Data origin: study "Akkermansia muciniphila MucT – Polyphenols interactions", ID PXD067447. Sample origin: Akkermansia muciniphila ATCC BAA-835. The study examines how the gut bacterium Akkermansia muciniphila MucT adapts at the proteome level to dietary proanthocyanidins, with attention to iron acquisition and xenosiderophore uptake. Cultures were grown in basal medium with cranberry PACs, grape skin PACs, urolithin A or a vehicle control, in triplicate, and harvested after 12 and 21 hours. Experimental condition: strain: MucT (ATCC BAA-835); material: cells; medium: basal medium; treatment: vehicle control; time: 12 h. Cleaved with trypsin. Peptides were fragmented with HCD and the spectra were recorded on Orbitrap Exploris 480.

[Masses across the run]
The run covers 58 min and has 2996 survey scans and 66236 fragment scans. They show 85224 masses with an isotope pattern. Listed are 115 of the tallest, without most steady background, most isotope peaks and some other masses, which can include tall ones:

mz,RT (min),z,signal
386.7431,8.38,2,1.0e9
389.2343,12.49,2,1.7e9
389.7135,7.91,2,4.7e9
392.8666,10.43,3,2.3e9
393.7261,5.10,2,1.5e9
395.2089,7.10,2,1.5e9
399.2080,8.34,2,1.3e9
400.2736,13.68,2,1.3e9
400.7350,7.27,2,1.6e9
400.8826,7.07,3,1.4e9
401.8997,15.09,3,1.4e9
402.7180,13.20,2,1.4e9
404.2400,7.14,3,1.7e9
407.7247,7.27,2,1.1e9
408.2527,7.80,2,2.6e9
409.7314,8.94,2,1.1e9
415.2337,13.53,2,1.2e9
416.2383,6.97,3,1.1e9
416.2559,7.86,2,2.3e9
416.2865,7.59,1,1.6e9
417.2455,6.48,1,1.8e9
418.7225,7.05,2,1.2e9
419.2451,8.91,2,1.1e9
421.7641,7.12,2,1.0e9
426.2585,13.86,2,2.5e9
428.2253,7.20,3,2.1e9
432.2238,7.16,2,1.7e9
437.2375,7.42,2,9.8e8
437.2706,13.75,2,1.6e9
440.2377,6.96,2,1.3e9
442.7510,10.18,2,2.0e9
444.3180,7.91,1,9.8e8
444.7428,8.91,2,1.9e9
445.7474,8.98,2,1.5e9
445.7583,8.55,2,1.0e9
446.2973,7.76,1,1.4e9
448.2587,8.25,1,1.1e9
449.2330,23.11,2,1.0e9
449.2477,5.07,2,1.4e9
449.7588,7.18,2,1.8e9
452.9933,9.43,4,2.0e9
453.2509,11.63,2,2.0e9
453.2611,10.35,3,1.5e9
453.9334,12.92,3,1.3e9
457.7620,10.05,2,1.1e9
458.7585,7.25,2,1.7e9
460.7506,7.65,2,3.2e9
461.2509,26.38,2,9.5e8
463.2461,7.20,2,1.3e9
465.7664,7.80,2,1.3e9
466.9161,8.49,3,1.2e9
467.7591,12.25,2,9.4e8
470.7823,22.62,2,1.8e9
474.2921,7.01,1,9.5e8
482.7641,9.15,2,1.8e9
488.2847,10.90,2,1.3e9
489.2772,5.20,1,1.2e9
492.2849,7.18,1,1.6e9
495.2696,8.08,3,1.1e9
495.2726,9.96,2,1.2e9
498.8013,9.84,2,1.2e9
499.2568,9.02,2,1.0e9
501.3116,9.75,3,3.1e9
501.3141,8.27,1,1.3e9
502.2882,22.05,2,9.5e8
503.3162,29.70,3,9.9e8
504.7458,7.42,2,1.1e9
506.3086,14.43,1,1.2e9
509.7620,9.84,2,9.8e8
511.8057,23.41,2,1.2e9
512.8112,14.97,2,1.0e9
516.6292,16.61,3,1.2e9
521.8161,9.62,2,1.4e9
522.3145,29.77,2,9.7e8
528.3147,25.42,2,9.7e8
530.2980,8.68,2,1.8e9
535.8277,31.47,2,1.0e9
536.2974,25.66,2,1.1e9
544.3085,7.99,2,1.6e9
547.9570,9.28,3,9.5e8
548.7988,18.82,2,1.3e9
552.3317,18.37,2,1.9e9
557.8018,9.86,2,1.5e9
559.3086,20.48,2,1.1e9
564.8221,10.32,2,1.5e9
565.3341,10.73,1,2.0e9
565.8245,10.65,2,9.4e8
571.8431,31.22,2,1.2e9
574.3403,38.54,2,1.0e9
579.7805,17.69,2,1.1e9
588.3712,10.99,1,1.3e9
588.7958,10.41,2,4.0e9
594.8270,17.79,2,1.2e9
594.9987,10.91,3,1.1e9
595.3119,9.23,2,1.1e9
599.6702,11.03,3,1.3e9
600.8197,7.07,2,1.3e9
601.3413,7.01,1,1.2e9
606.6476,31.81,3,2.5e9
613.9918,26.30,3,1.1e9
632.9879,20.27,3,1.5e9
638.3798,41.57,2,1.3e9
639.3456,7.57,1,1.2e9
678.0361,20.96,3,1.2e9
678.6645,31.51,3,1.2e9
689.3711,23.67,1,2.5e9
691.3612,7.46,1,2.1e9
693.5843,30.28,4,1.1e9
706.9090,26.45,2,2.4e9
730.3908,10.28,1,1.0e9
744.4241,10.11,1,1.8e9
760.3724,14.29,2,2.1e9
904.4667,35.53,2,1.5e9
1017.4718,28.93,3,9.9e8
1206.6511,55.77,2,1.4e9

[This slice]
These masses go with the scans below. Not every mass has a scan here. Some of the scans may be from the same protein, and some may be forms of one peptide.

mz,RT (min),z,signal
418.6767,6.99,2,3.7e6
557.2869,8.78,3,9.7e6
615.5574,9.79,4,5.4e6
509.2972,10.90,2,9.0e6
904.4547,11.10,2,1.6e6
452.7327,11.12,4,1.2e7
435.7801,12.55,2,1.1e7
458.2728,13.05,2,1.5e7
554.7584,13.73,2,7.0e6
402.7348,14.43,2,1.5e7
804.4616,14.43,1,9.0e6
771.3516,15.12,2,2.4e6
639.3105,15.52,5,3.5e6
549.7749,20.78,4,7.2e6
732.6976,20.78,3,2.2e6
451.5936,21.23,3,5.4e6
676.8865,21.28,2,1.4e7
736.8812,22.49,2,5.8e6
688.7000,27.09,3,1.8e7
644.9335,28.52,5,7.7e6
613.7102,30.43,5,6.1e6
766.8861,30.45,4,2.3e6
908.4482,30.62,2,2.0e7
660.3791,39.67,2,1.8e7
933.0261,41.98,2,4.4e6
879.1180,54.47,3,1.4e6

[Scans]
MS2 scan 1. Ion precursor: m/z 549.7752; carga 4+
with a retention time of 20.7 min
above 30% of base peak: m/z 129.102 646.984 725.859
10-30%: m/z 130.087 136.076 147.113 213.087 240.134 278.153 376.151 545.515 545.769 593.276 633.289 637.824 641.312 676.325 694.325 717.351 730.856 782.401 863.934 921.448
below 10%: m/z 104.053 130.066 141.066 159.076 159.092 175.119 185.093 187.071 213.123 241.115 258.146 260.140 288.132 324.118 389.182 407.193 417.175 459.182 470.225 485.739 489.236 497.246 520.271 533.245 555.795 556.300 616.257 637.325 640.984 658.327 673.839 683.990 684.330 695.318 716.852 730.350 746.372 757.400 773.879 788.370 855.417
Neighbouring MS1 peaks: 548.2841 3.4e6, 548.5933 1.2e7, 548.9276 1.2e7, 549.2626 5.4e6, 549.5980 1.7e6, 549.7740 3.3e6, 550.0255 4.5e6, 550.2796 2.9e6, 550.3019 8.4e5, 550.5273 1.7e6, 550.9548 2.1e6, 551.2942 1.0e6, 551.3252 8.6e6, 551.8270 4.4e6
Peak assignments: {"147.113": "y1+ +K", "278.153": "y2+ +M", "407.193": "y3+ +E", "593.276": "y4+ +W", "694.325": "y5+ +T", "497.246": "y8++ +NGK", "676.325": "y11++ +SRD", "725.859": "y12++ +V", "782.401": "y13++ +L", "863.934": "y14++ +Y", "921.448": "y15++ +D", "646.984": "y16+++ +P", "258.146": "b2+ +KE", "470.225": "b4+ +PD", "633.289": "b5+ +Y", "746.372": "b6+ +L", "683.990": "b17+++", "129.102": "y1-H2O+", "130.087": "y1-NH3+", "389.182": "y3-H2O+", "716.852": "y12-H2O++", "717.351": "y12-NH3++", "855.417": "y14-NH3++", "240.134": "b2-H2O+", "241.115": "b2-NH3+", "616.257": "b5-NH3+", "545.515": "precursor-NH3++++", "185.093": "int(PD-CO)", "213.087": "int(PD)", "260.140": "int(TW-CO)", "288.132": "int(TW)", "376.151": "int(PDY)", "417.175": "int(TWE)", "489.236": "int(PDYL)", "104.053": "immonium M", "136.076": "immonium Y", "159.092": "immonium W", "545.769": "precursor-NH3++++ iso1", "684.330": "b17+++ iso1"}
Shortlist:
1) KEPDYLVSRDNGKTWEMK - very strong
From: exo-alpha-sialidase (Amuc_1547, B2ULI1)

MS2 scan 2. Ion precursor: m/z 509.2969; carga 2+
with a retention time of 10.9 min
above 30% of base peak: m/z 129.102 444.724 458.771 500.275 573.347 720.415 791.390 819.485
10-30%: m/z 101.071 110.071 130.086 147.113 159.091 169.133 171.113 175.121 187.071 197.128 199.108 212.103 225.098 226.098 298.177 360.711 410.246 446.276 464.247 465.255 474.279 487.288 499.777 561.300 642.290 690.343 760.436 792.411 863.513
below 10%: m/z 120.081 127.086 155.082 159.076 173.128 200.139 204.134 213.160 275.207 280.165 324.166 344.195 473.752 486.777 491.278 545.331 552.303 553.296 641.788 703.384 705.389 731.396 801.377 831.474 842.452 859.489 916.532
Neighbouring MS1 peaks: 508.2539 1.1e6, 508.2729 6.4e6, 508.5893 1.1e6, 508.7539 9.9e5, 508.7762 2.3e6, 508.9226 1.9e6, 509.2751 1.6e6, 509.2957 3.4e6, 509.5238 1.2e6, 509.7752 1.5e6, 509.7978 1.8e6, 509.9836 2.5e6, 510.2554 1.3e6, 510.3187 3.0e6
Peak assignments: {"175.121": "y1+ +R", "474.279": "y4+ +NKG", "573.347": "y5+ +V", "720.415": "y6+ +F", "360.711": "y6++", "819.485": "y7+ +V", "410.246": "y7++", "916.532": "y8+ +P", "458.771": "y8++", "199.108": "b2+ +TP", "298.177": "b3+ +V", "703.384": "y6-NH3+", "280.165": "b3-H2O+", "171.113": "a2+", "344.195": "int(PVF)", "120.081": "immonium F"}
Shortlist:
1) TPVFVNKGR - very strong
From: exo-alpha-sialidase (Amuc_1547, B2ULI1)

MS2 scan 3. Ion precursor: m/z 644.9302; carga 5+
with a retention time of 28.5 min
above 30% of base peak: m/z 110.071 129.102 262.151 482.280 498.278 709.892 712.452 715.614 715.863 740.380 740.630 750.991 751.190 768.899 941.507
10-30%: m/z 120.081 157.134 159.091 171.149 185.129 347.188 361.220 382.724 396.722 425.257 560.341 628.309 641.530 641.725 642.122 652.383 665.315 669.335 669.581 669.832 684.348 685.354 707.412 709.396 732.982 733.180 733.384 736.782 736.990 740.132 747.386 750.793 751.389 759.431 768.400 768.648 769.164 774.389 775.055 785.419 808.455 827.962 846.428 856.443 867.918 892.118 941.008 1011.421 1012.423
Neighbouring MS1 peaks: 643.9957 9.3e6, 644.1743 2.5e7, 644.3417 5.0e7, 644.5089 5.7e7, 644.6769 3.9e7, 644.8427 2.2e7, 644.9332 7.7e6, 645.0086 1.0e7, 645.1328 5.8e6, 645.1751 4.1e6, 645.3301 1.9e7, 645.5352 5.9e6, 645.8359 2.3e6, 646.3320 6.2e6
Peak assignments: {"262.151": "y2+ +SR", "361.220": "y3+ +V", "498.278": "y4+ +H", "684.348": "y5+ +W", "665.315": "y12++", "712.452": "b6+", "425.257": "b7++ +H", "482.280": "b8++ +N", "775.055": "b22+++", "846.428": "b24+++ +LT", "120.081": "b2-NH3++", "641.530": "precursor-NH3^5", "110.071": "immonium H", "159.091": "immonium W", "641.725": "precursor-NH3^5 iso1"}
Shortlist:
1) RVIVPFHNMGGGTKFHISDDGGLTWHVSR - strong
From: exo-alpha-sialidase (Amuc_1547, B2ULI1)

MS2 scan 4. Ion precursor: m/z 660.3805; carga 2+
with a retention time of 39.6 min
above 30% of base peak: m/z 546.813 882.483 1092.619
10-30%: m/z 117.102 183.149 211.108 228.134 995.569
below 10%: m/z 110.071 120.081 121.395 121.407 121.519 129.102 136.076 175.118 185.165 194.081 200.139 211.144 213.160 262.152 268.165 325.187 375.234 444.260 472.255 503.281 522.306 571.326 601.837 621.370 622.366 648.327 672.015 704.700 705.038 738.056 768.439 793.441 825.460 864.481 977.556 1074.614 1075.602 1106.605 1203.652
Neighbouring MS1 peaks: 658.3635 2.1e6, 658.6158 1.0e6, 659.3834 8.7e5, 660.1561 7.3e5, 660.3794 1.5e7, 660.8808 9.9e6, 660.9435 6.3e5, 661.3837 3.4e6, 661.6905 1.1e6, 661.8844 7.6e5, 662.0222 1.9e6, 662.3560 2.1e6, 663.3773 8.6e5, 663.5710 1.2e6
Peak assignments: {"175.118": "y1+ +R", "262.152": "y2+ +S", "375.234": "y3+ +L", "522.306": "y4+ +F", "621.370": "y5+ +V", "768.439": "y6+ +F", "825.460": "y7+ +G", "882.483": "y8+ +G", "995.569": "y9+ +I", "1092.619": "y10+ +P", "546.813": "y10++", "228.134": "b2+ +VQ", "325.187": "b3+ +P", "977.556": "y9-H2O+", "1074.614": "y10-H2O+", "1075.602": "y10-NH3+", "1203.652": "y11-NH3+", "601.837": "y11-H2O++", "211.108": "b2-NH3+", "200.139": "a2+", "183.149": "int(PI-CO)", "211.144": "int(PI)", "268.165": "int(PIG)", "472.255": "int(PIGGF)", "571.326": "int(PIGGFV)", "120.081": "immonium F"}
Shortlist:
1) VQPIGGFVFLSR - very strong
From: exo-alpha-sialidase (Amuc_1547, B2ULI1)

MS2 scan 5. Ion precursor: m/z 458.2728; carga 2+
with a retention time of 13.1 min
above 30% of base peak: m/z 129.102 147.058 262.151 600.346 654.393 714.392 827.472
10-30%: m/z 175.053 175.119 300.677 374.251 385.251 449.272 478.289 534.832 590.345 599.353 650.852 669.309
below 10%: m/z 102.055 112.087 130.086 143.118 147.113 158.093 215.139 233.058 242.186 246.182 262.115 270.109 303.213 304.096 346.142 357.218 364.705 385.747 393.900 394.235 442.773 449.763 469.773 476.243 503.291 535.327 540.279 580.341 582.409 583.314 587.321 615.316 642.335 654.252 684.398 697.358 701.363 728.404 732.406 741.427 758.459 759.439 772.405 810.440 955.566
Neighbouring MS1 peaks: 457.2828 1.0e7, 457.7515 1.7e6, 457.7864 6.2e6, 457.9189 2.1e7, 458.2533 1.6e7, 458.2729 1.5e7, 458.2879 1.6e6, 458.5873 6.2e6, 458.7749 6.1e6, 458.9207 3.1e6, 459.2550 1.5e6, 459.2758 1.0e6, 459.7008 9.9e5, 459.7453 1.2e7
Peak assignments: {"175.119": "y1+ +R", "262.151": "y2+ +S", "476.243": "y4+ +VD", "654.393": "b6+", "741.427": "b7+ +S", "158.093": "y1-NH3+", "615.316": "y5-NH3+", "728.404": "y6-NH3+", "364.705": "y6-NH3++", "143.118": "a2+", "449.763": "precursor-NH3++", "112.087": "immonium R-NH3"}
Shortlist:
1) GLIRVDSR - strong
From: exo-alpha-sialidase (Amuc_1547, B2ULI1)
Looks chimeric with: ACEIKLNPEAKR/3 at m/z 457.92, with b2+ 175.053, y2+ 303.213, b3+ 304.096, y3+ 374.251, y4+ 503.291, y5+ 600.346, y6+ 714.392, b7+ 772.405, y7+ 827.472, y8+ 955.566

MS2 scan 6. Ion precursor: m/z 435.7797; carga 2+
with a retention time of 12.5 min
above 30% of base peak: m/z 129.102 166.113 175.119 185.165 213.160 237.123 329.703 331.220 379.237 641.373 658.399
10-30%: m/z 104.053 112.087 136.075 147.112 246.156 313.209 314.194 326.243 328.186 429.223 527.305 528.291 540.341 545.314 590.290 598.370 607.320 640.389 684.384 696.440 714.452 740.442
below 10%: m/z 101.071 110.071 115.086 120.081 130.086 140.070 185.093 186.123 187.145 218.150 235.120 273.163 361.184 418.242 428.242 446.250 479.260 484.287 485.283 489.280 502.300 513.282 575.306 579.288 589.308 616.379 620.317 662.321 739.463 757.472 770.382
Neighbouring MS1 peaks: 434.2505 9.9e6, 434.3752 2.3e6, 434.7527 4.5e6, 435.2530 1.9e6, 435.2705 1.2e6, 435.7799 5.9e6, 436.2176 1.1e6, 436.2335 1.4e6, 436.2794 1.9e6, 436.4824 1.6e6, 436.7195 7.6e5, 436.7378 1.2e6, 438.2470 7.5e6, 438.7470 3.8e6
Peak assignments: {"175.119": "y1+ +R", "331.220": "y2+ +R", "446.250": "y3+ +D", "545.314": "y4+ +V", "273.163": "y4++", "658.399": "y5+ +I", "329.703": "y5++", "757.472": "y6+ +V", "379.237": "y6++", "213.160": "b2+ +LV", "326.243": "b3+ +I", "540.341": "b5+ +VD", "696.440": "b6+ +R", "313.209": "y2-H2O+", "314.194": "y2-NH3+", "429.223": "y3-NH3+", "527.305": "y4-H2O+", "528.291": "y4-NH3+", "640.389": "y5-H2O+", "641.373": "y5-NH3+", "739.463": "y6-H2O+", "740.442": "y6-NH3+", "185.165": "a2+", "328.186": "int(IVD)", "484.287": "int(IVDR)", "112.087": "immonium R-NH3"}
Shortlist:
1) LVIVDRR - very strong
From: exo-alpha-sialidase (Amuc_1547, B2ULI1)

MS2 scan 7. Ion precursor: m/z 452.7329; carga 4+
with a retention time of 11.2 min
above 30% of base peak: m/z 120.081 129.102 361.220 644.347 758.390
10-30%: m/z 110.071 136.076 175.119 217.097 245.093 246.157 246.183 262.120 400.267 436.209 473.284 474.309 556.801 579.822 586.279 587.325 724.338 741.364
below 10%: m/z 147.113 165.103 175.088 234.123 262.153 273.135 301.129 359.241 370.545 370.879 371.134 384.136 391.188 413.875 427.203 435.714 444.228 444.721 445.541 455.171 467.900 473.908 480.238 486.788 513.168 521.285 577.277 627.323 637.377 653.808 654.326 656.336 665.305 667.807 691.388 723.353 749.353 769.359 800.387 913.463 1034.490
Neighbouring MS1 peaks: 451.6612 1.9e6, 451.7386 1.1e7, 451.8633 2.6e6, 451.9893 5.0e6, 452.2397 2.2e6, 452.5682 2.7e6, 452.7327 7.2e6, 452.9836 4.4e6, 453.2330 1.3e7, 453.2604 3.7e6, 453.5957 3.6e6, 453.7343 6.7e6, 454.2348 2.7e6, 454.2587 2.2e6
Peak assignments: {"175.119": "y1+ +R", "262.153": "y2+ +S", "361.220": "y3+ +V", "474.309": "y4+ +L", "301.129": "b2+ +HY", "480.238": "b8++", "586.279": "b10++ +PD", "391.188": "b10+++", "667.807": "b11++ +Y", "445.541": "b11+++", "577.277": "b10-H2O++", "273.135": "a2+", "110.071": "immonium H", "136.076": "immonium Y"}
Shortlist:
1) HYSGTRKEPDYLVSR - very strong
From: exo-alpha-sialidase (Amuc_1547, B2ULI1)

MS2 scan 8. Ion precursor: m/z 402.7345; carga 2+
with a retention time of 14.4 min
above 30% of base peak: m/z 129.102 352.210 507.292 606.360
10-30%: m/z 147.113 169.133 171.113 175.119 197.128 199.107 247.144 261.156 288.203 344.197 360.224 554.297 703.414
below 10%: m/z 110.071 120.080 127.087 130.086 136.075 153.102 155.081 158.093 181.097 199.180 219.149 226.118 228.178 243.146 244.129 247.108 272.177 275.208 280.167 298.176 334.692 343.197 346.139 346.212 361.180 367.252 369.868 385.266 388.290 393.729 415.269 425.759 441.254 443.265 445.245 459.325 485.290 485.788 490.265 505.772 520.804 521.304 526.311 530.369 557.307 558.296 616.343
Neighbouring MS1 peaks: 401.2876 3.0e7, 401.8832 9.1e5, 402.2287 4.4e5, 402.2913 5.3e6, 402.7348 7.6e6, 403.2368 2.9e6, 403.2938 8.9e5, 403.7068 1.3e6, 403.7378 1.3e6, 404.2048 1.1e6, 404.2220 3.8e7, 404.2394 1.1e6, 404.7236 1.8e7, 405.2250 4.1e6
Against scan 2, this peptide measures about 213.12 Da lighter. Shared peaks include that scan's b2+ and b3+. Moved by the same mass: that scan's y4+ to 261.156 (y2+ here), y5+ to 360.224 (y3+ here), y6+ to 507.292 (y4+ here), y7+ to 606.360 (y5+ here), y8+ to 703.414 (y6+ here).
Peak assignments: {"147.113": "y1+ +K", "261.156": "y2+ +N", "360.224": "y3+ +V", "507.292": "y4+ +F", "606.360": "y5+ +V", "703.414": "y6+ +P", "352.210": "y6++", "199.107": "b2+ +TP", "298.176": "b3+ +V", "445.245": "b4+ +F", "129.102": "y1-H2O+", "130.086": "y1-NH3+", "243.146": "y2-H2O+", "244.129": "y2-NH3+", "343.197": "y3-NH3+", "490.265": "y4-NH3+", "181.097": "b2-H2O+", "280.167": "b3-H2O+", "171.113": "a2+", "393.729": "precursor-H2O++", "169.133": "int(PV-CO)", "197.128": "int(PV)", "219.149": "int(VF-CO)", "247.144": "int(VF)", "344.197": "int(PVF)", "346.212": "int(VFV)", "443.265": "int(PVFV)", "557.307": "int(PVFVN)", "120.080": "immonium F"}
Shortlist:
1) TPVFVNK - very strong
From: exo-alpha-sialidase (Amuc_1547, B2ULI1)

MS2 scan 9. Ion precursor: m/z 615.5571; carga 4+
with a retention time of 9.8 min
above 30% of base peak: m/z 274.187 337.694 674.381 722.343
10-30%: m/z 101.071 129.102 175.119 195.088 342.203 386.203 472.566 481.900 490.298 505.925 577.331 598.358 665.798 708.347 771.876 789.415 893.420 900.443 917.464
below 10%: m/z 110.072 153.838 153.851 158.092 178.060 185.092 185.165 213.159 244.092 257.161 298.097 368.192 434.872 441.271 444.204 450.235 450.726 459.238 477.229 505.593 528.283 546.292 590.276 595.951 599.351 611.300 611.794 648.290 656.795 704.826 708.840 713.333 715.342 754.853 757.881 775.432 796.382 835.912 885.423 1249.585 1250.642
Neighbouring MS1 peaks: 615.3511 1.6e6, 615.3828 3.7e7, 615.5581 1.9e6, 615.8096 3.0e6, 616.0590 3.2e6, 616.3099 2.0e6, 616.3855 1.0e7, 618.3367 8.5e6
Peak assignments: {"490.298": "y5+", "577.331": "y6+ +S", "674.381": "y7+ +P", "337.694": "y7++", "789.415": "y8+ +D", "917.464": "y9+ +Q", "459.238": "y9++", "195.088": "b2+ +GH", "298.097": "b3+ +C", "665.798": "b12++", "444.204": "b12+++", "722.343": "b13++ +L", "481.900": "b13+++", "771.876": "b14++ +V", "835.912": "b15++ +Q", "893.420": "b16++ +D", "595.951": "b16+++", "129.102": "y1-H2O+", "386.203": "y8-H2O++", "900.443": "y9-NH3+", "450.235": "y9-H2O++", "450.726": "y9-NH3++", "656.795": "b12-H2O++", "713.333": "b13-H2O++", "611.300": "precursor-NH3++++", "185.092": "int(PS)", "185.165": "int(LV-CO)", "213.159": "int(LV)", "244.092": "int(QD)", "342.203": "int(ELV)", "101.071": "immonium Q", "110.072": "immonium H"}
Shortlist:
1) GHCSYNRKPSAELVQDPSGGTKK - strong
From: exo-alpha-sialidase (Amuc_1547, B2ULI1)

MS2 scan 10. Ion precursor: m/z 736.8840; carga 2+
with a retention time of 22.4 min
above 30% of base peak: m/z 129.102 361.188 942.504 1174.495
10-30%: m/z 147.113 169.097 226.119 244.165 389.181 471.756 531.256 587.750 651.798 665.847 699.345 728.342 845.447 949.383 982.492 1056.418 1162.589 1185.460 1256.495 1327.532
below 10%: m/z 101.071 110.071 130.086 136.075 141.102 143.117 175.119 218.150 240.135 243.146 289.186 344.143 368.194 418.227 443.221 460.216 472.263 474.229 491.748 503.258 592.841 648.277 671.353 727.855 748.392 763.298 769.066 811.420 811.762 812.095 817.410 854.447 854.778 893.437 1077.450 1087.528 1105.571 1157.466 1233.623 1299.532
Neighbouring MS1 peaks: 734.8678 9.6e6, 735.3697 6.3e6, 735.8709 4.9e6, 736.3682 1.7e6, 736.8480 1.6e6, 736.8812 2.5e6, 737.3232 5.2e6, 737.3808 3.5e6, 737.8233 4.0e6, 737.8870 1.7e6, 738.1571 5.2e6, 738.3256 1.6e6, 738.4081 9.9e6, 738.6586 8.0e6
Peak assignments: {"147.113": "y1+ +K", "244.165": "y2+ +P", "748.392": "y7+", "845.447": "y8+ +P", "942.504": "y9+ +P", "471.756": "y9++", "1105.571": "y10+ +Y", "1162.589": "y11+ +G", "1233.623": "y12+ +A", "665.847": "y13++ +P", "240.135": "b3+ +AAP", "368.194": "b5+ +AG", "531.256": "b6+ +Y", "129.102": "y1-H2O+", "130.086": "y1-NH3+", "503.258": "a6+", "226.119": "int(PAG)", "389.181": "int(PAGY)", "136.075": "immonium Y"}
Shortlist:
1) AAPAGYPPNYGGIPK - very strong
From: exo-alpha-sialidase (Amuc_1547, B2ULI1)

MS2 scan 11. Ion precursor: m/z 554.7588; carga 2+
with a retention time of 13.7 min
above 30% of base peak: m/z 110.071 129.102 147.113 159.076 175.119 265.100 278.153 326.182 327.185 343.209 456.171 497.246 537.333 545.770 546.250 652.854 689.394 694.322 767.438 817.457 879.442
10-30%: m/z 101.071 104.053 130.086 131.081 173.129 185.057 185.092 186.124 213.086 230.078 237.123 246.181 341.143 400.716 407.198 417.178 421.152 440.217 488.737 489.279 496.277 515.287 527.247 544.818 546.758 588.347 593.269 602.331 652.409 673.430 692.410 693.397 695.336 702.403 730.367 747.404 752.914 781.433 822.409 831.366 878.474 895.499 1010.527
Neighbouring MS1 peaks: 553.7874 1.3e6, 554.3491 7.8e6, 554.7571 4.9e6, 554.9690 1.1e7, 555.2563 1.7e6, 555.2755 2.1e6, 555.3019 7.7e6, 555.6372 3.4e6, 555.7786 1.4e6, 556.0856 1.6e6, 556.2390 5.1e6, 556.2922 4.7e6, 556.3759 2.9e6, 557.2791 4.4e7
Relative to scan 1, the neutral mass is about 1087.57 Da lighter. The peaks in common include that scan's y1+, y2+, y3+, y4+, y5+ and y8++.
Peak assignments: {"147.113": "y1+ +K", "278.153": "y2+ +M", "407.198": "y3+ +E", "593.269": "y4+ +W", "694.322": "y5+ +T", "822.409": "y6+ +K", "879.442": "y7+ +G", "440.217": "y7++", "497.246": "y8++ +N", "230.078": "b2+ +DN", "831.366": "b7+", "129.102": "y1-H2O+", "130.086": "y1-NH3+", "488.737": "y8-NH3++", "546.250": "precursor-NH3++", "417.178": "int(TWE)", "104.053": "immonium M"}
Shortlist:
1) DNGKTWEMK - very strong
From: exo-alpha-sialidase (Amuc_1547, B2ULI1)

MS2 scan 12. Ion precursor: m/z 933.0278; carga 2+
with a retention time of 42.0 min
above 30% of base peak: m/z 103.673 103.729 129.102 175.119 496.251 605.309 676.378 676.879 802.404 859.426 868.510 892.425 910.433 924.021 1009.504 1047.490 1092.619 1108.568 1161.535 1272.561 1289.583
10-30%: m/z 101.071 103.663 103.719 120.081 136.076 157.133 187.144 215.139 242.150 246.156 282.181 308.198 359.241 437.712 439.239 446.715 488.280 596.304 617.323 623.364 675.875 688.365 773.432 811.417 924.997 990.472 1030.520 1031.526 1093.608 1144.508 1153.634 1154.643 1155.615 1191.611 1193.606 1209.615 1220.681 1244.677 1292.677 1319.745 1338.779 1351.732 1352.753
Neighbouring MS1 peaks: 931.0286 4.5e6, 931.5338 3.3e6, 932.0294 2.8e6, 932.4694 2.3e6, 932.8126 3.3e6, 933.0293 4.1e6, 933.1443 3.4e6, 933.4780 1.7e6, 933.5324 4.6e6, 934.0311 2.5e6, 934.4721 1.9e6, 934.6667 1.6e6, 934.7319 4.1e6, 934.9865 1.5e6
Against scan 4, the neutral mass is about 545.29 Da heavier. Recurring here: scan 4's y1+ and y10+. Shifted by that mass: that scan's b2+ to 773.432 (b6+ here).
Peak assignments: {"175.119": "y1+ +R", "1092.619": "y10+", "1220.681": "y11+ +Q", "1319.745": "y12+ +V", "868.510": "y15++ +FIR", "773.432": "b6+", "1244.677": "b11+", "924.021": "precursor-H2O++", "101.071": "immonium Q", "120.081": "immonium F"}
Shortlist:
1) EFIRVQPIGGFVFLSR - strong
From: exo-alpha-sialidase (Amuc_1547, B2ULI1)
Looks chimeric with: ALPPLMGPDTTVVTLQNGMGNAEEIAR/3 at m/z 932.48, with y2+ 246.156, b3+ 282.181, y3+ 359.241, y4+ 488.280, y5+ 617.323, y6+ 688.365, y7+ 802.404, y8+ 859.426, y9+ 990.472, y10+ 1047.490, y11+ 1161.535, y12+ 1289.583

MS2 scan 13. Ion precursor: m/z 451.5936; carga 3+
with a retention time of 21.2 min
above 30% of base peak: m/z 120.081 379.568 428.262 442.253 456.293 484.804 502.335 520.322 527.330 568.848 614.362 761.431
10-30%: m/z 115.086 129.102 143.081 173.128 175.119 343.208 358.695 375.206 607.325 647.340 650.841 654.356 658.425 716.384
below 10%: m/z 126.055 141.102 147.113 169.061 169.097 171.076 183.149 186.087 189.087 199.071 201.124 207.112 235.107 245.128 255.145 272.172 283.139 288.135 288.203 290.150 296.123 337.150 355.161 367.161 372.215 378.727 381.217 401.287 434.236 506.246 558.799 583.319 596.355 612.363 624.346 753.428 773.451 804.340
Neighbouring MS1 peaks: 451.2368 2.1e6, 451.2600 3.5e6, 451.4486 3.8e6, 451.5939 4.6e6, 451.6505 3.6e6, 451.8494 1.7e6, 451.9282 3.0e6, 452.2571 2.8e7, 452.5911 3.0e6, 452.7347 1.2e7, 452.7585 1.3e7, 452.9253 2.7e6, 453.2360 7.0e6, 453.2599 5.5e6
Peak assignments: {"175.119": "y1+ +R", "378.727": "y6++", "428.262": "y7++ +V", "484.804": "y8++ +I", "520.322": "y9++ +A", "568.848": "y10++ +P", "379.568": "y10+++", "612.363": "y11++ +S", "753.428": "b7+", "434.236": "b8++ +N", "583.319": "y5-NH3+", "199.071": "b2-H2O+", "296.123": "b3-H2O+", "367.161": "b4-H2O+", "189.087": "a2+"}
Shortlist:
1) ESPAIVRNPLTR - very strong
From: exo-alpha-sialidase (Amuc_1547, B2ULI1)
Looks chimeric with: AAFSAIAPR/2 at m/z 452.26, with b2+ 143.081, y2+ 272.172, b3+ 290.150, y3+ 343.208, y4+ 456.293, y5+ 527.330, y6+ 614.362, y7+ 761.431

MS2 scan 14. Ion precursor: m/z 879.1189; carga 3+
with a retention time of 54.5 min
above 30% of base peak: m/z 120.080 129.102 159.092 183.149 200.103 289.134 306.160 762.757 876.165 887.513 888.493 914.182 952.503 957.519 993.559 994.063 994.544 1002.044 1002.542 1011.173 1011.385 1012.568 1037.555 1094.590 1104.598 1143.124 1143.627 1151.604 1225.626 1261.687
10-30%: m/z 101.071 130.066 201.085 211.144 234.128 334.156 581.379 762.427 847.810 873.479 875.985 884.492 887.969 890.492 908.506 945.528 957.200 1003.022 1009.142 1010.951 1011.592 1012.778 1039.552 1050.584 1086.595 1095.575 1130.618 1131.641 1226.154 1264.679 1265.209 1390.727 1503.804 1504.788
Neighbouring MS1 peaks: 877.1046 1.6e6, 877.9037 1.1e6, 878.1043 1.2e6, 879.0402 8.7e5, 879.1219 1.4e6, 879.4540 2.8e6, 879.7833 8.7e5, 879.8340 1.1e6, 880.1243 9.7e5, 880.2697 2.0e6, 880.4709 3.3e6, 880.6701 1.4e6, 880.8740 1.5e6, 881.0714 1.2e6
Peak assignments: {"887.513": "y8+", "1002.542": "y9+ +D", "1130.618": "y10+ +K", "1261.687": "y11+ +M", "1390.727": "y12+ +E", "1503.804": "y13+ +L", "887.969": "y16++ +ATV", "952.503": "y17++ +E", "1002.044": "y18++ +V", "1037.555": "y19++ +A", "1094.590": "y20++ +N", "1151.604": "y21++ +N", "334.156": "b2+ +WF", "306.160": "a2+", "120.080": "immonium F", "159.092": "immonium W"}
Shortlist:
1) WFNNAVEATVLEMKDGTLWALAR - very strong
From: exo-alpha-sialidase (Amuc_1547, B2ULI1)

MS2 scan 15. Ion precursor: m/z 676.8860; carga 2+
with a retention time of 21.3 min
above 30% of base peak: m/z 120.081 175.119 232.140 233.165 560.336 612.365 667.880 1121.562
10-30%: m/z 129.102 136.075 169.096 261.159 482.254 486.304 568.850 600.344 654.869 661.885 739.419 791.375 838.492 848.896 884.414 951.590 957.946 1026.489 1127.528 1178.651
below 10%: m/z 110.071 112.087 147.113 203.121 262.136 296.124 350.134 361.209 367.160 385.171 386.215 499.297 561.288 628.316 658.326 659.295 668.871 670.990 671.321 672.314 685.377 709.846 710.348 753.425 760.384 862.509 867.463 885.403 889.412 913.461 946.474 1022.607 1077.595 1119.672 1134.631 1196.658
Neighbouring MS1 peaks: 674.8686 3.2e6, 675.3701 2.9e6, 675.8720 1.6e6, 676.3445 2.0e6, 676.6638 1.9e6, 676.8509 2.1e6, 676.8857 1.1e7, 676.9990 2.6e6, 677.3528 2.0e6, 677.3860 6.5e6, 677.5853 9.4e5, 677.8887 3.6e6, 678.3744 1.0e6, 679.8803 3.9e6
The same neutral mass as scan 13, in a different charge state and at about the same time. Recurring here: that scan's b7+, y1+, y10++ and y11++.
Peak assignments: {"175.119": "y1+ +R", "486.304": "y4+ +PLT", "600.344": "y5+ +N", "568.850": "y10++", "612.365": "y11++ +S", "385.171": "b4+", "753.425": "b7+ +IVR", "867.463": "b8+ +N", "1077.595": "b10+ +PL", "1178.651": "b11+ +T", "739.419": "y6-NH3+", "838.492": "y7-NH3+", "1022.607": "y9-NH3+", "1119.672": "y10-NH3+", "560.336": "y10-NH3++", "296.124": "b3-H2O+", "367.160": "b4-H2O+", "667.880": "precursor-H2O++", "169.096": "int(PA)", "112.087": "immonium R-NH3"}
Shortlist:
1) ESPAIVRNPLTR - very strong
From: exo-alpha-sialidase (Amuc_1547, B2ULI1)

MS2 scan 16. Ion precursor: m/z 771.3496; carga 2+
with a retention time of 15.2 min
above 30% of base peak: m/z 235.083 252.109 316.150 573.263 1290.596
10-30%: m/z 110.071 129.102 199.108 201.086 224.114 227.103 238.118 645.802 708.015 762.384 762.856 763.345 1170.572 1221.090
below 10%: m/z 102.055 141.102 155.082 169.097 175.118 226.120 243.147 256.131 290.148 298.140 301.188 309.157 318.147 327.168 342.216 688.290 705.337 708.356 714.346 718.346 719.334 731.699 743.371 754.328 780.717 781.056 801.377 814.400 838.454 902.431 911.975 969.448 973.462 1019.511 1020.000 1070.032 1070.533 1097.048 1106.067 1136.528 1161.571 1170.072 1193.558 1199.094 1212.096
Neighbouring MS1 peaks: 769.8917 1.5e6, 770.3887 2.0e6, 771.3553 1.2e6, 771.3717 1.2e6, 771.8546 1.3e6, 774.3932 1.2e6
Peak assignments: {"175.118": "y1+ +R", "290.148": "y2+ +D", "573.263": "y5+ +GPE", "688.290": "y6+ +D", "801.377": "y7+ +L", "902.431": "y8+ +T", "973.462": "y9+ +A", "1136.528": "y10+ +Y", "1193.558": "y11+ +G", "1290.596": "y12+ +P", "645.802": "y12++", "252.109": "b2+ +NH", "969.448": "b9+", "705.337": "y13-H2O++", "235.083": "b2-NH3+", "224.114": "a2+", "155.082": "int(PG)", "199.108": "int(PE-CO)", "227.103": "int(PE)", "318.147": "int(PGY)", "102.055": "immonium E", "110.071": "immonium H"}
Shortlist:
1) NHPGYATLDGPEDR - strong
From: exo-alpha-sialidase (Amuc_1547, B2ULI1)

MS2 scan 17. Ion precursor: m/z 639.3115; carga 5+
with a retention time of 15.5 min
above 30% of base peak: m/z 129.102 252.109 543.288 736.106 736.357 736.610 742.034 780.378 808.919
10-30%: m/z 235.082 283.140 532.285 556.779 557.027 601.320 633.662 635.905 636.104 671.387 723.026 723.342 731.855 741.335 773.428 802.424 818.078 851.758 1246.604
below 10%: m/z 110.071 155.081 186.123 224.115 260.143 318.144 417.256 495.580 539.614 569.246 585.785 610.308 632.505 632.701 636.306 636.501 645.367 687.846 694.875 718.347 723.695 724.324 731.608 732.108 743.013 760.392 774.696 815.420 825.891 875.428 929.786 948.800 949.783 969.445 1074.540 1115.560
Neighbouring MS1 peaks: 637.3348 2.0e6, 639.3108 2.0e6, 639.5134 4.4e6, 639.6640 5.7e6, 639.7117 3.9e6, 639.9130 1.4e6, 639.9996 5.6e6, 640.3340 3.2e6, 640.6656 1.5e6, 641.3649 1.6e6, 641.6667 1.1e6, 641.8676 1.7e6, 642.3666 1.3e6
Peak assignments: {"417.256": "y3+ +KNR", "532.285": "y4+ +D", "645.367": "y5+ +L", "773.428": "y6+ +Q", "610.308": "y10++", "495.580": "y12+++ +HQ", "723.026": "y18+++", "742.034": "y19+++ +G", "780.378": "y20+++ +D", "818.078": "y21+++ +L", "851.758": "y22+++ +T", "875.428": "y23+++ +A", "929.786": "y24+++ +Y", "948.800": "y25+++ +G", "252.109": "b2+ +NH", "569.246": "b5+ +PGY", "741.335": "b7+ +AT", "969.445": "b9+ +LD", "1115.560": "y9-NH3+", "235.082": "b2-NH3+", "224.115": "a2+", "635.905": "precursor-NH3^5", "318.144": "int(PGY)", "110.071": "immonium H", "636.104": "precursor-NH3^5 iso1", "636.306": "precursor-NH3^5 iso2", "636.501": "precursor-NH3^5 iso3"}
Shortlist:
1) NHPGYATLDGPEDRGKHQSEMVQLDKNR - very strong
From: exo-alpha-sialidase (Amuc_1547, B2ULI1)
Looks chimeric with: DGKPMKVEMVMKPSPSR/3 at m/z 639.66, with y5+ 543.288, y6+ 671.387, y7+ 802.424, b11+ 1246.604

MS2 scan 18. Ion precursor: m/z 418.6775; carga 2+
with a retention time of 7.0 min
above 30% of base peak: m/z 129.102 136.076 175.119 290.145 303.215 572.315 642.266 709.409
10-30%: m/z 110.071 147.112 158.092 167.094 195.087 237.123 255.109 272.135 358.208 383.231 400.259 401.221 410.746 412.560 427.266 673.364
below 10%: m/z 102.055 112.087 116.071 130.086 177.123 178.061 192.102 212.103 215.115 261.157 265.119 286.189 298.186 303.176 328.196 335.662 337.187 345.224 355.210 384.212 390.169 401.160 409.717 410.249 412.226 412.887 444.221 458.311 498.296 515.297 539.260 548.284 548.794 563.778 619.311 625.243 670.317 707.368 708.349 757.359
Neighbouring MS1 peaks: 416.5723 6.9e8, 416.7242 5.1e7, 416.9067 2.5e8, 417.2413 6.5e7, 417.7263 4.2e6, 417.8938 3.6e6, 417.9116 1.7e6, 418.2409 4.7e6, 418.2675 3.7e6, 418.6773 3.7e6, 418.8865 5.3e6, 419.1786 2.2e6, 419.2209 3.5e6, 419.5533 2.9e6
Peak assignments: {"175.119": "y1+ +R", "539.260": "y4+ +SYN", "642.266": "y5+ +C", "390.169": "y6++ +H", "195.087": "b2+ +GH", "158.092": "y1-NH3+", "272.135": "y2-NH3+", "625.243": "y5-NH3+", "167.094": "a2+", "110.071": "immonium H", "112.087": "immonium R-NH3", "136.076": "immonium Y"}
Shortlist:
1) GHCSYNR - very strong
From: exo-alpha-sialidase (Amuc_1547, B2ULI1)

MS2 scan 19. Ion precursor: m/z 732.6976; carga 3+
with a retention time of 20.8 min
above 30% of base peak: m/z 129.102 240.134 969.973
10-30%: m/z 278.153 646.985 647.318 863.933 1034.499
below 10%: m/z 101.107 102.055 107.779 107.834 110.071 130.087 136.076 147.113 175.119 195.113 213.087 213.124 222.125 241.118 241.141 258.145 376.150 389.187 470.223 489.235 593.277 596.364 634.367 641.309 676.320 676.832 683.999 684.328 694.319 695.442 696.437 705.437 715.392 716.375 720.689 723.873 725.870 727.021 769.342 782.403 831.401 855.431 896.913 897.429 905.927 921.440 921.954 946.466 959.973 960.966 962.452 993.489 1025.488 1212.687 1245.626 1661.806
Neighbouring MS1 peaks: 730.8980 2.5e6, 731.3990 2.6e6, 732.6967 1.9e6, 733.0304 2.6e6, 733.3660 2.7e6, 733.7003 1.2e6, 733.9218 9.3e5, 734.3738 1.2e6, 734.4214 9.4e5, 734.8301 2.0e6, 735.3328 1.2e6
The same neutral mass as scan 1, in a different charge state and at about the same time. Shared peaks include that scan's y4+, y5+, y11++, y12++, y13++, y14++, y15++ and y16+++.
Peak assignments: {"147.113": "y1+ +K", "278.153": "y2+ +M", "593.277": "y4+ +WE", "694.319": "y5+ +T", "993.489": "y8+ +NGK", "676.320": "y11++ +SRD", "725.870": "y12++ +V", "782.403": "y13++ +L", "863.933": "y14++ +Y", "921.440": "y15++ +D", "969.973": "y16++ +P", "646.985": "y16+++", "1034.499": "y17++ +E", "258.145": "b2+ +KE", "470.223": "b4+ +PD", "959.973": "b16++", "1025.488": "b17++ +M", "129.102": "y1-H2O+", "130.087": "y1-NH3+", "389.187": "y3-H2O+", "855.431": "y14-NH3++", "960.966": "y16-H2O++", "240.134": "b2-H2O+", "241.118": "b2-NH3+", "101.107": "a1+", "727.021": "precursor-NH3+++", "213.087": "int(PD)", "376.150": "int(PDY)", "489.235": "int(PDYL)", "102.055": "immonium E", "136.076": "immonium Y", "647.318": "y16+++ iso1"}
Shortlist:
1) KEPDYLVSRDNGKTWEMK - very strong
From: exo-alpha-sialidase (Amuc_1547, B2ULI1)

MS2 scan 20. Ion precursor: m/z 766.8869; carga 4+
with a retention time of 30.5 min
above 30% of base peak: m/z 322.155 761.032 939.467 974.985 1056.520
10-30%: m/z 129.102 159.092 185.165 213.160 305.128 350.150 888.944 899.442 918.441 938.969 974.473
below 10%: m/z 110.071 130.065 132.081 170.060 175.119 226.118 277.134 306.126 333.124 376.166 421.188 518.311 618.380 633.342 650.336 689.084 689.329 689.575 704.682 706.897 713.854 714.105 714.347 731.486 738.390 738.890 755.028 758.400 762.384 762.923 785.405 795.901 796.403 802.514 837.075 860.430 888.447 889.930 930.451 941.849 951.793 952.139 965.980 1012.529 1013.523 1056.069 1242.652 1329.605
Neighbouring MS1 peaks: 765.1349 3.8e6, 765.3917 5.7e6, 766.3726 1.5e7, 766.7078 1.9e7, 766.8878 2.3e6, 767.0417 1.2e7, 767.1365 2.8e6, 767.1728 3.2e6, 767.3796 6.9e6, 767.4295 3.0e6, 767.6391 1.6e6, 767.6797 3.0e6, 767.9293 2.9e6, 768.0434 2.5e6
Peak assignments: {"175.119": "y1+ +R", "785.405": "y6+", "1012.529": "y9+ +GGL", "1329.605": "y12+ +SDD", "837.075": "y23+++", "918.441": "y25+++ +PF", "689.084": "y25++++", "213.160": "b2+ +VI", "185.165": "a2+", "762.384": "precursor-H2O++++", "110.071": "immonium H", "159.092": "immonium W", "689.329": "y25++++ iso1", "689.575": "y25++++ iso2", "1013.523": "y9+ iso1"}
Shortlist:
1) VIVPFHNMGGGTKFHISDDGGLTWHVSR - strong
From: exo-alpha-sialidase (Amuc_1547, B2ULI1)
Looks chimeric with: WYATGQDYATKLHEDLVMR/3 at m/z 766.37, with b2+ 350.150, b3+ 421.188, y4+ 518.311, y5+ 633.342, y7+ 899.442

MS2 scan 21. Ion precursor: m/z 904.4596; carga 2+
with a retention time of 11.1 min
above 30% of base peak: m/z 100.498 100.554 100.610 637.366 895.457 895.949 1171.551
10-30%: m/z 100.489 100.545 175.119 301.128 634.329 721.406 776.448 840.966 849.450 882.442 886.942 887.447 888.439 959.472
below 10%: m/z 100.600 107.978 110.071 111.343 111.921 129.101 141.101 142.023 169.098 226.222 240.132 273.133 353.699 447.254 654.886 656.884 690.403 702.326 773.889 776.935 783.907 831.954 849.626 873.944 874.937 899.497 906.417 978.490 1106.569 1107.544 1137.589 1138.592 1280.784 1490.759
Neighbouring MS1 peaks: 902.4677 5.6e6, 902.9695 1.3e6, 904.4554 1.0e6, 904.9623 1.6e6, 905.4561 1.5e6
Peak assignments: {"175.119": "y1+ +R", "637.366": "y5+", "849.450": "y7+ +PD", "978.490": "y8+ +E", "1106.569": "y9+ +K", "301.128": "b2+ +HY", "702.326": "b6+", "959.472": "b8+ +KE", "1171.551": "b10+ +PD", "773.889": "b13++ +YLV", "1490.759": "y13-NH3+", "273.133": "a2+", "895.457": "precursor-H2O++", "895.949": "precursor-NH3++", "110.071": "immonium H"}
Shortlist:
1) HYSGTRKEPDYLVSR - very strong
From: exo-alpha-sialidase (Amuc_1547, B2ULI1)

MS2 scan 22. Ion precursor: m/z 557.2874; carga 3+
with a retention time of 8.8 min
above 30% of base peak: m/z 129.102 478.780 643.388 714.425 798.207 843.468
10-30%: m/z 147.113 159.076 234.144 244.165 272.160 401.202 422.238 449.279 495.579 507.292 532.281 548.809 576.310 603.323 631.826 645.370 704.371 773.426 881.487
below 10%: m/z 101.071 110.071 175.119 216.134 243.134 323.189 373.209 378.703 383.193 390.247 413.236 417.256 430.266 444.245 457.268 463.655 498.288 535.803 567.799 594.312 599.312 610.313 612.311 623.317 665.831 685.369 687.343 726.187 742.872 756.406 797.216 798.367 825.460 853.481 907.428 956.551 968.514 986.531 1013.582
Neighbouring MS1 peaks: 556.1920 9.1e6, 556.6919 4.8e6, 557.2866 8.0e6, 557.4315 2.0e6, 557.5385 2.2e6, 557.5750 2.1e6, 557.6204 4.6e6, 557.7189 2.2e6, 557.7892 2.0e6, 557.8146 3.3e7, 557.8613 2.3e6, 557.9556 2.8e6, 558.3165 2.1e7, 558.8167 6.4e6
Compared with scan 17, this peptide measures about 1522.68 Da lighter. Shared peaks include that scan's y3+, y4+, y5+, y6+, y10++ and y12+++.
Peak assignments: {"175.119": "y1+ +R", "417.256": "y3+ +KN", "532.281": "y4+ +D", "645.370": "y5+ +L", "773.426": "y6+ +Q", "610.313": "y10++", "742.872": "y12++ +HQ", "495.579": "y12+++", "323.189": "b3+ +GKH", "798.367": "b7+", "756.406": "y6-NH3+", "378.703": "y6-NH3++", "665.831": "y11-NH3++", "101.071": "immonium Q", "110.071": "immonium H"}
Shortlist:
1) GKHQSEMVQLDKNR - strong
From: exo-alpha-sialidase (Amuc_1547, B2ULI1)
Looks chimeric with: TGIEAGRPVSK/2 at m/z 557.82, with y1+ 147.113, b2+ 159.076, y2+ 234.144, b3+ 272.160, b4+ 401.202, y4+ 430.266, y6+ 643.388, b7+ 685.369, y7+ 714.425, y8+ 843.468, b9+ 881.487, y9+ 956.551, b10+ 968.514, y10+ 1013.582

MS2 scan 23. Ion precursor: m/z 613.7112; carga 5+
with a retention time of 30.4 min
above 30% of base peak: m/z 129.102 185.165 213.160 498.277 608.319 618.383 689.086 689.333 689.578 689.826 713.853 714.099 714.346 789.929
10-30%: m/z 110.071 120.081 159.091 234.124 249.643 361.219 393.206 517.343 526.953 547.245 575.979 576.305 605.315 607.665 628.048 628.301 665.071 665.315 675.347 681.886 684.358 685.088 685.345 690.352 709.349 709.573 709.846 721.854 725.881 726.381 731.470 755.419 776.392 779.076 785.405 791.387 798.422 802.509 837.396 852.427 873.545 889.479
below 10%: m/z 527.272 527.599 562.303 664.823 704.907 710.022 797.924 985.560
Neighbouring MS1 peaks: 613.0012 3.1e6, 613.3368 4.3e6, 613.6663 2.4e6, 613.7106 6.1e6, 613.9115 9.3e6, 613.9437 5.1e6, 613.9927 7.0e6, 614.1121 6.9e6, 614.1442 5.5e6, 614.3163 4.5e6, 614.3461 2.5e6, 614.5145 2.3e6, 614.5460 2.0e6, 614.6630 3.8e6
Against scan 3, this peptide measures about 156.10 Da lighter. The peaks in common include scan 3's y3+, y4+, y5+ and y12++.
Peak assignments: {"361.219": "y3+ +VSR", "498.277": "y4+ +H", "249.643": "y4++", "684.358": "y5+ +W", "785.405": "y6+ +T", "393.206": "y6++", "665.315": "y12++", "721.854": "y13++ +I", "213.160": "b2+ +VI", "608.319": "b17+++", "185.165": "a2+", "110.071": "immonium H", "120.081": "immonium F", "159.091": "immonium W"}
Shortlist:
1) VIVPFHNMGGGTKFHISDDGGLTWHVSR - strong
From: exo-alpha-sialidase (Amuc_1547, B2ULI1)
Looks chimeric with: NKPHVNVGTIGHVDHGKTSLTAAITSVLAK/5 at m/z 613.94, with y6+ 618.383, y7+ 731.470, y8+ 802.509, y9+ 873.545

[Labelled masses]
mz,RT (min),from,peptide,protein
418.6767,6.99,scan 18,GHCSYNR,exo-alpha-sialidase (B2ULI1)
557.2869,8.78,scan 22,GKHQSEMVQLDKNR,exo-alpha-sialidase (B2ULI1)
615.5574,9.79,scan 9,GHCSYNRKPSAELVQDPSGGTKK,exo-alpha-sialidase (B2ULI1)
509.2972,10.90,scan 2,TPVFVNKGR,exo-alpha-sialidase (B2ULI1)
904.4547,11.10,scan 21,HYSGTRKEPDYLVSR,exo-alpha-sialidase (B2ULI1)
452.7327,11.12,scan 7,HYSGTRKEPDYLVSR,exo-alpha-sialidase (B2ULI1)
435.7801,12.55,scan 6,LVIVDRR,exo-alpha-sialidase (B2ULI1)
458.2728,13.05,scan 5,GLIRVDSR,exo-alpha-sialidase (B2ULI1)
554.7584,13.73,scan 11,DNGKTWEMK,exo-alpha-sialidase (B2ULI1)
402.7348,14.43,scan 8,TPVFVNK,exo-alpha-sialidase (B2ULI1)
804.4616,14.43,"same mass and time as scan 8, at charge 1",TPVFVNK,exo-alpha-sialidase (B2ULI1)
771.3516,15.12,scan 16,NHPGYATLDGPEDR,exo-alpha-sialidase (B2ULI1)
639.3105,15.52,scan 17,NHPGYATLDGPEDRGKHQSEMVQLDKNR,exo-alpha-sialidase (B2ULI1)
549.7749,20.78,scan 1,KEPDYLVSRDNGKTWEMK,exo-alpha-sialidase (B2ULI1)
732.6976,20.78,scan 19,KEPDYLVSRDNGKTWEMK,exo-alpha-sialidase (B2ULI1)
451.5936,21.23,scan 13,ESPAIVRNPLTR,exo-alpha-sialidase (B2ULI1)
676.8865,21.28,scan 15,ESPAIVRNPLTR,exo-alpha-sialidase (B2ULI1)
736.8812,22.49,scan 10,AAPAGYPPNYGGIPK,exo-alpha-sialidase (B2ULI1)
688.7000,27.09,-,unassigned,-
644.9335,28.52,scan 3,RVIVPFHNMGGGTKFHISDDGGLTWHVSR,exo-alpha-sialidase (B2ULI1)
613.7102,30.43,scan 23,VIVPFHNMGGGTKFHISDDGGLTWHVSR,exo-alpha-sialidase (B2ULI1)
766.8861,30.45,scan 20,VIVPFHNMGGGTKFHISDDGGLTWHVSR,exo-alpha-sialidase (B2ULI1)
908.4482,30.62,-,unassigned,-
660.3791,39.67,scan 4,VQPIGGFVFLSR,exo-alpha-sialidase (B2ULI1)
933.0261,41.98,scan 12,EFIRVQPIGGFVFLSR,exo-alpha-sialidase (B2ULI1)
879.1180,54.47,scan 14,WFNNAVEATVLEMKDGTLWALAR,exo-alpha-sialidase (B2ULI1)

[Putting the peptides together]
- Scans 1, 2, 3, 4, 5, 6, 7, 8, 9, 10, 11, 12, 13, 14, 15, 16, 17, 18, 19, 20, 21, 22 and 23: 19 peptides of exo-alpha-sialidase (Amuc_1547, B2ULI1). These scans cover residues 41-48, 52-118, 156-193, 212-234, 333-360, 374-380 and 410-432 of its 595 residues.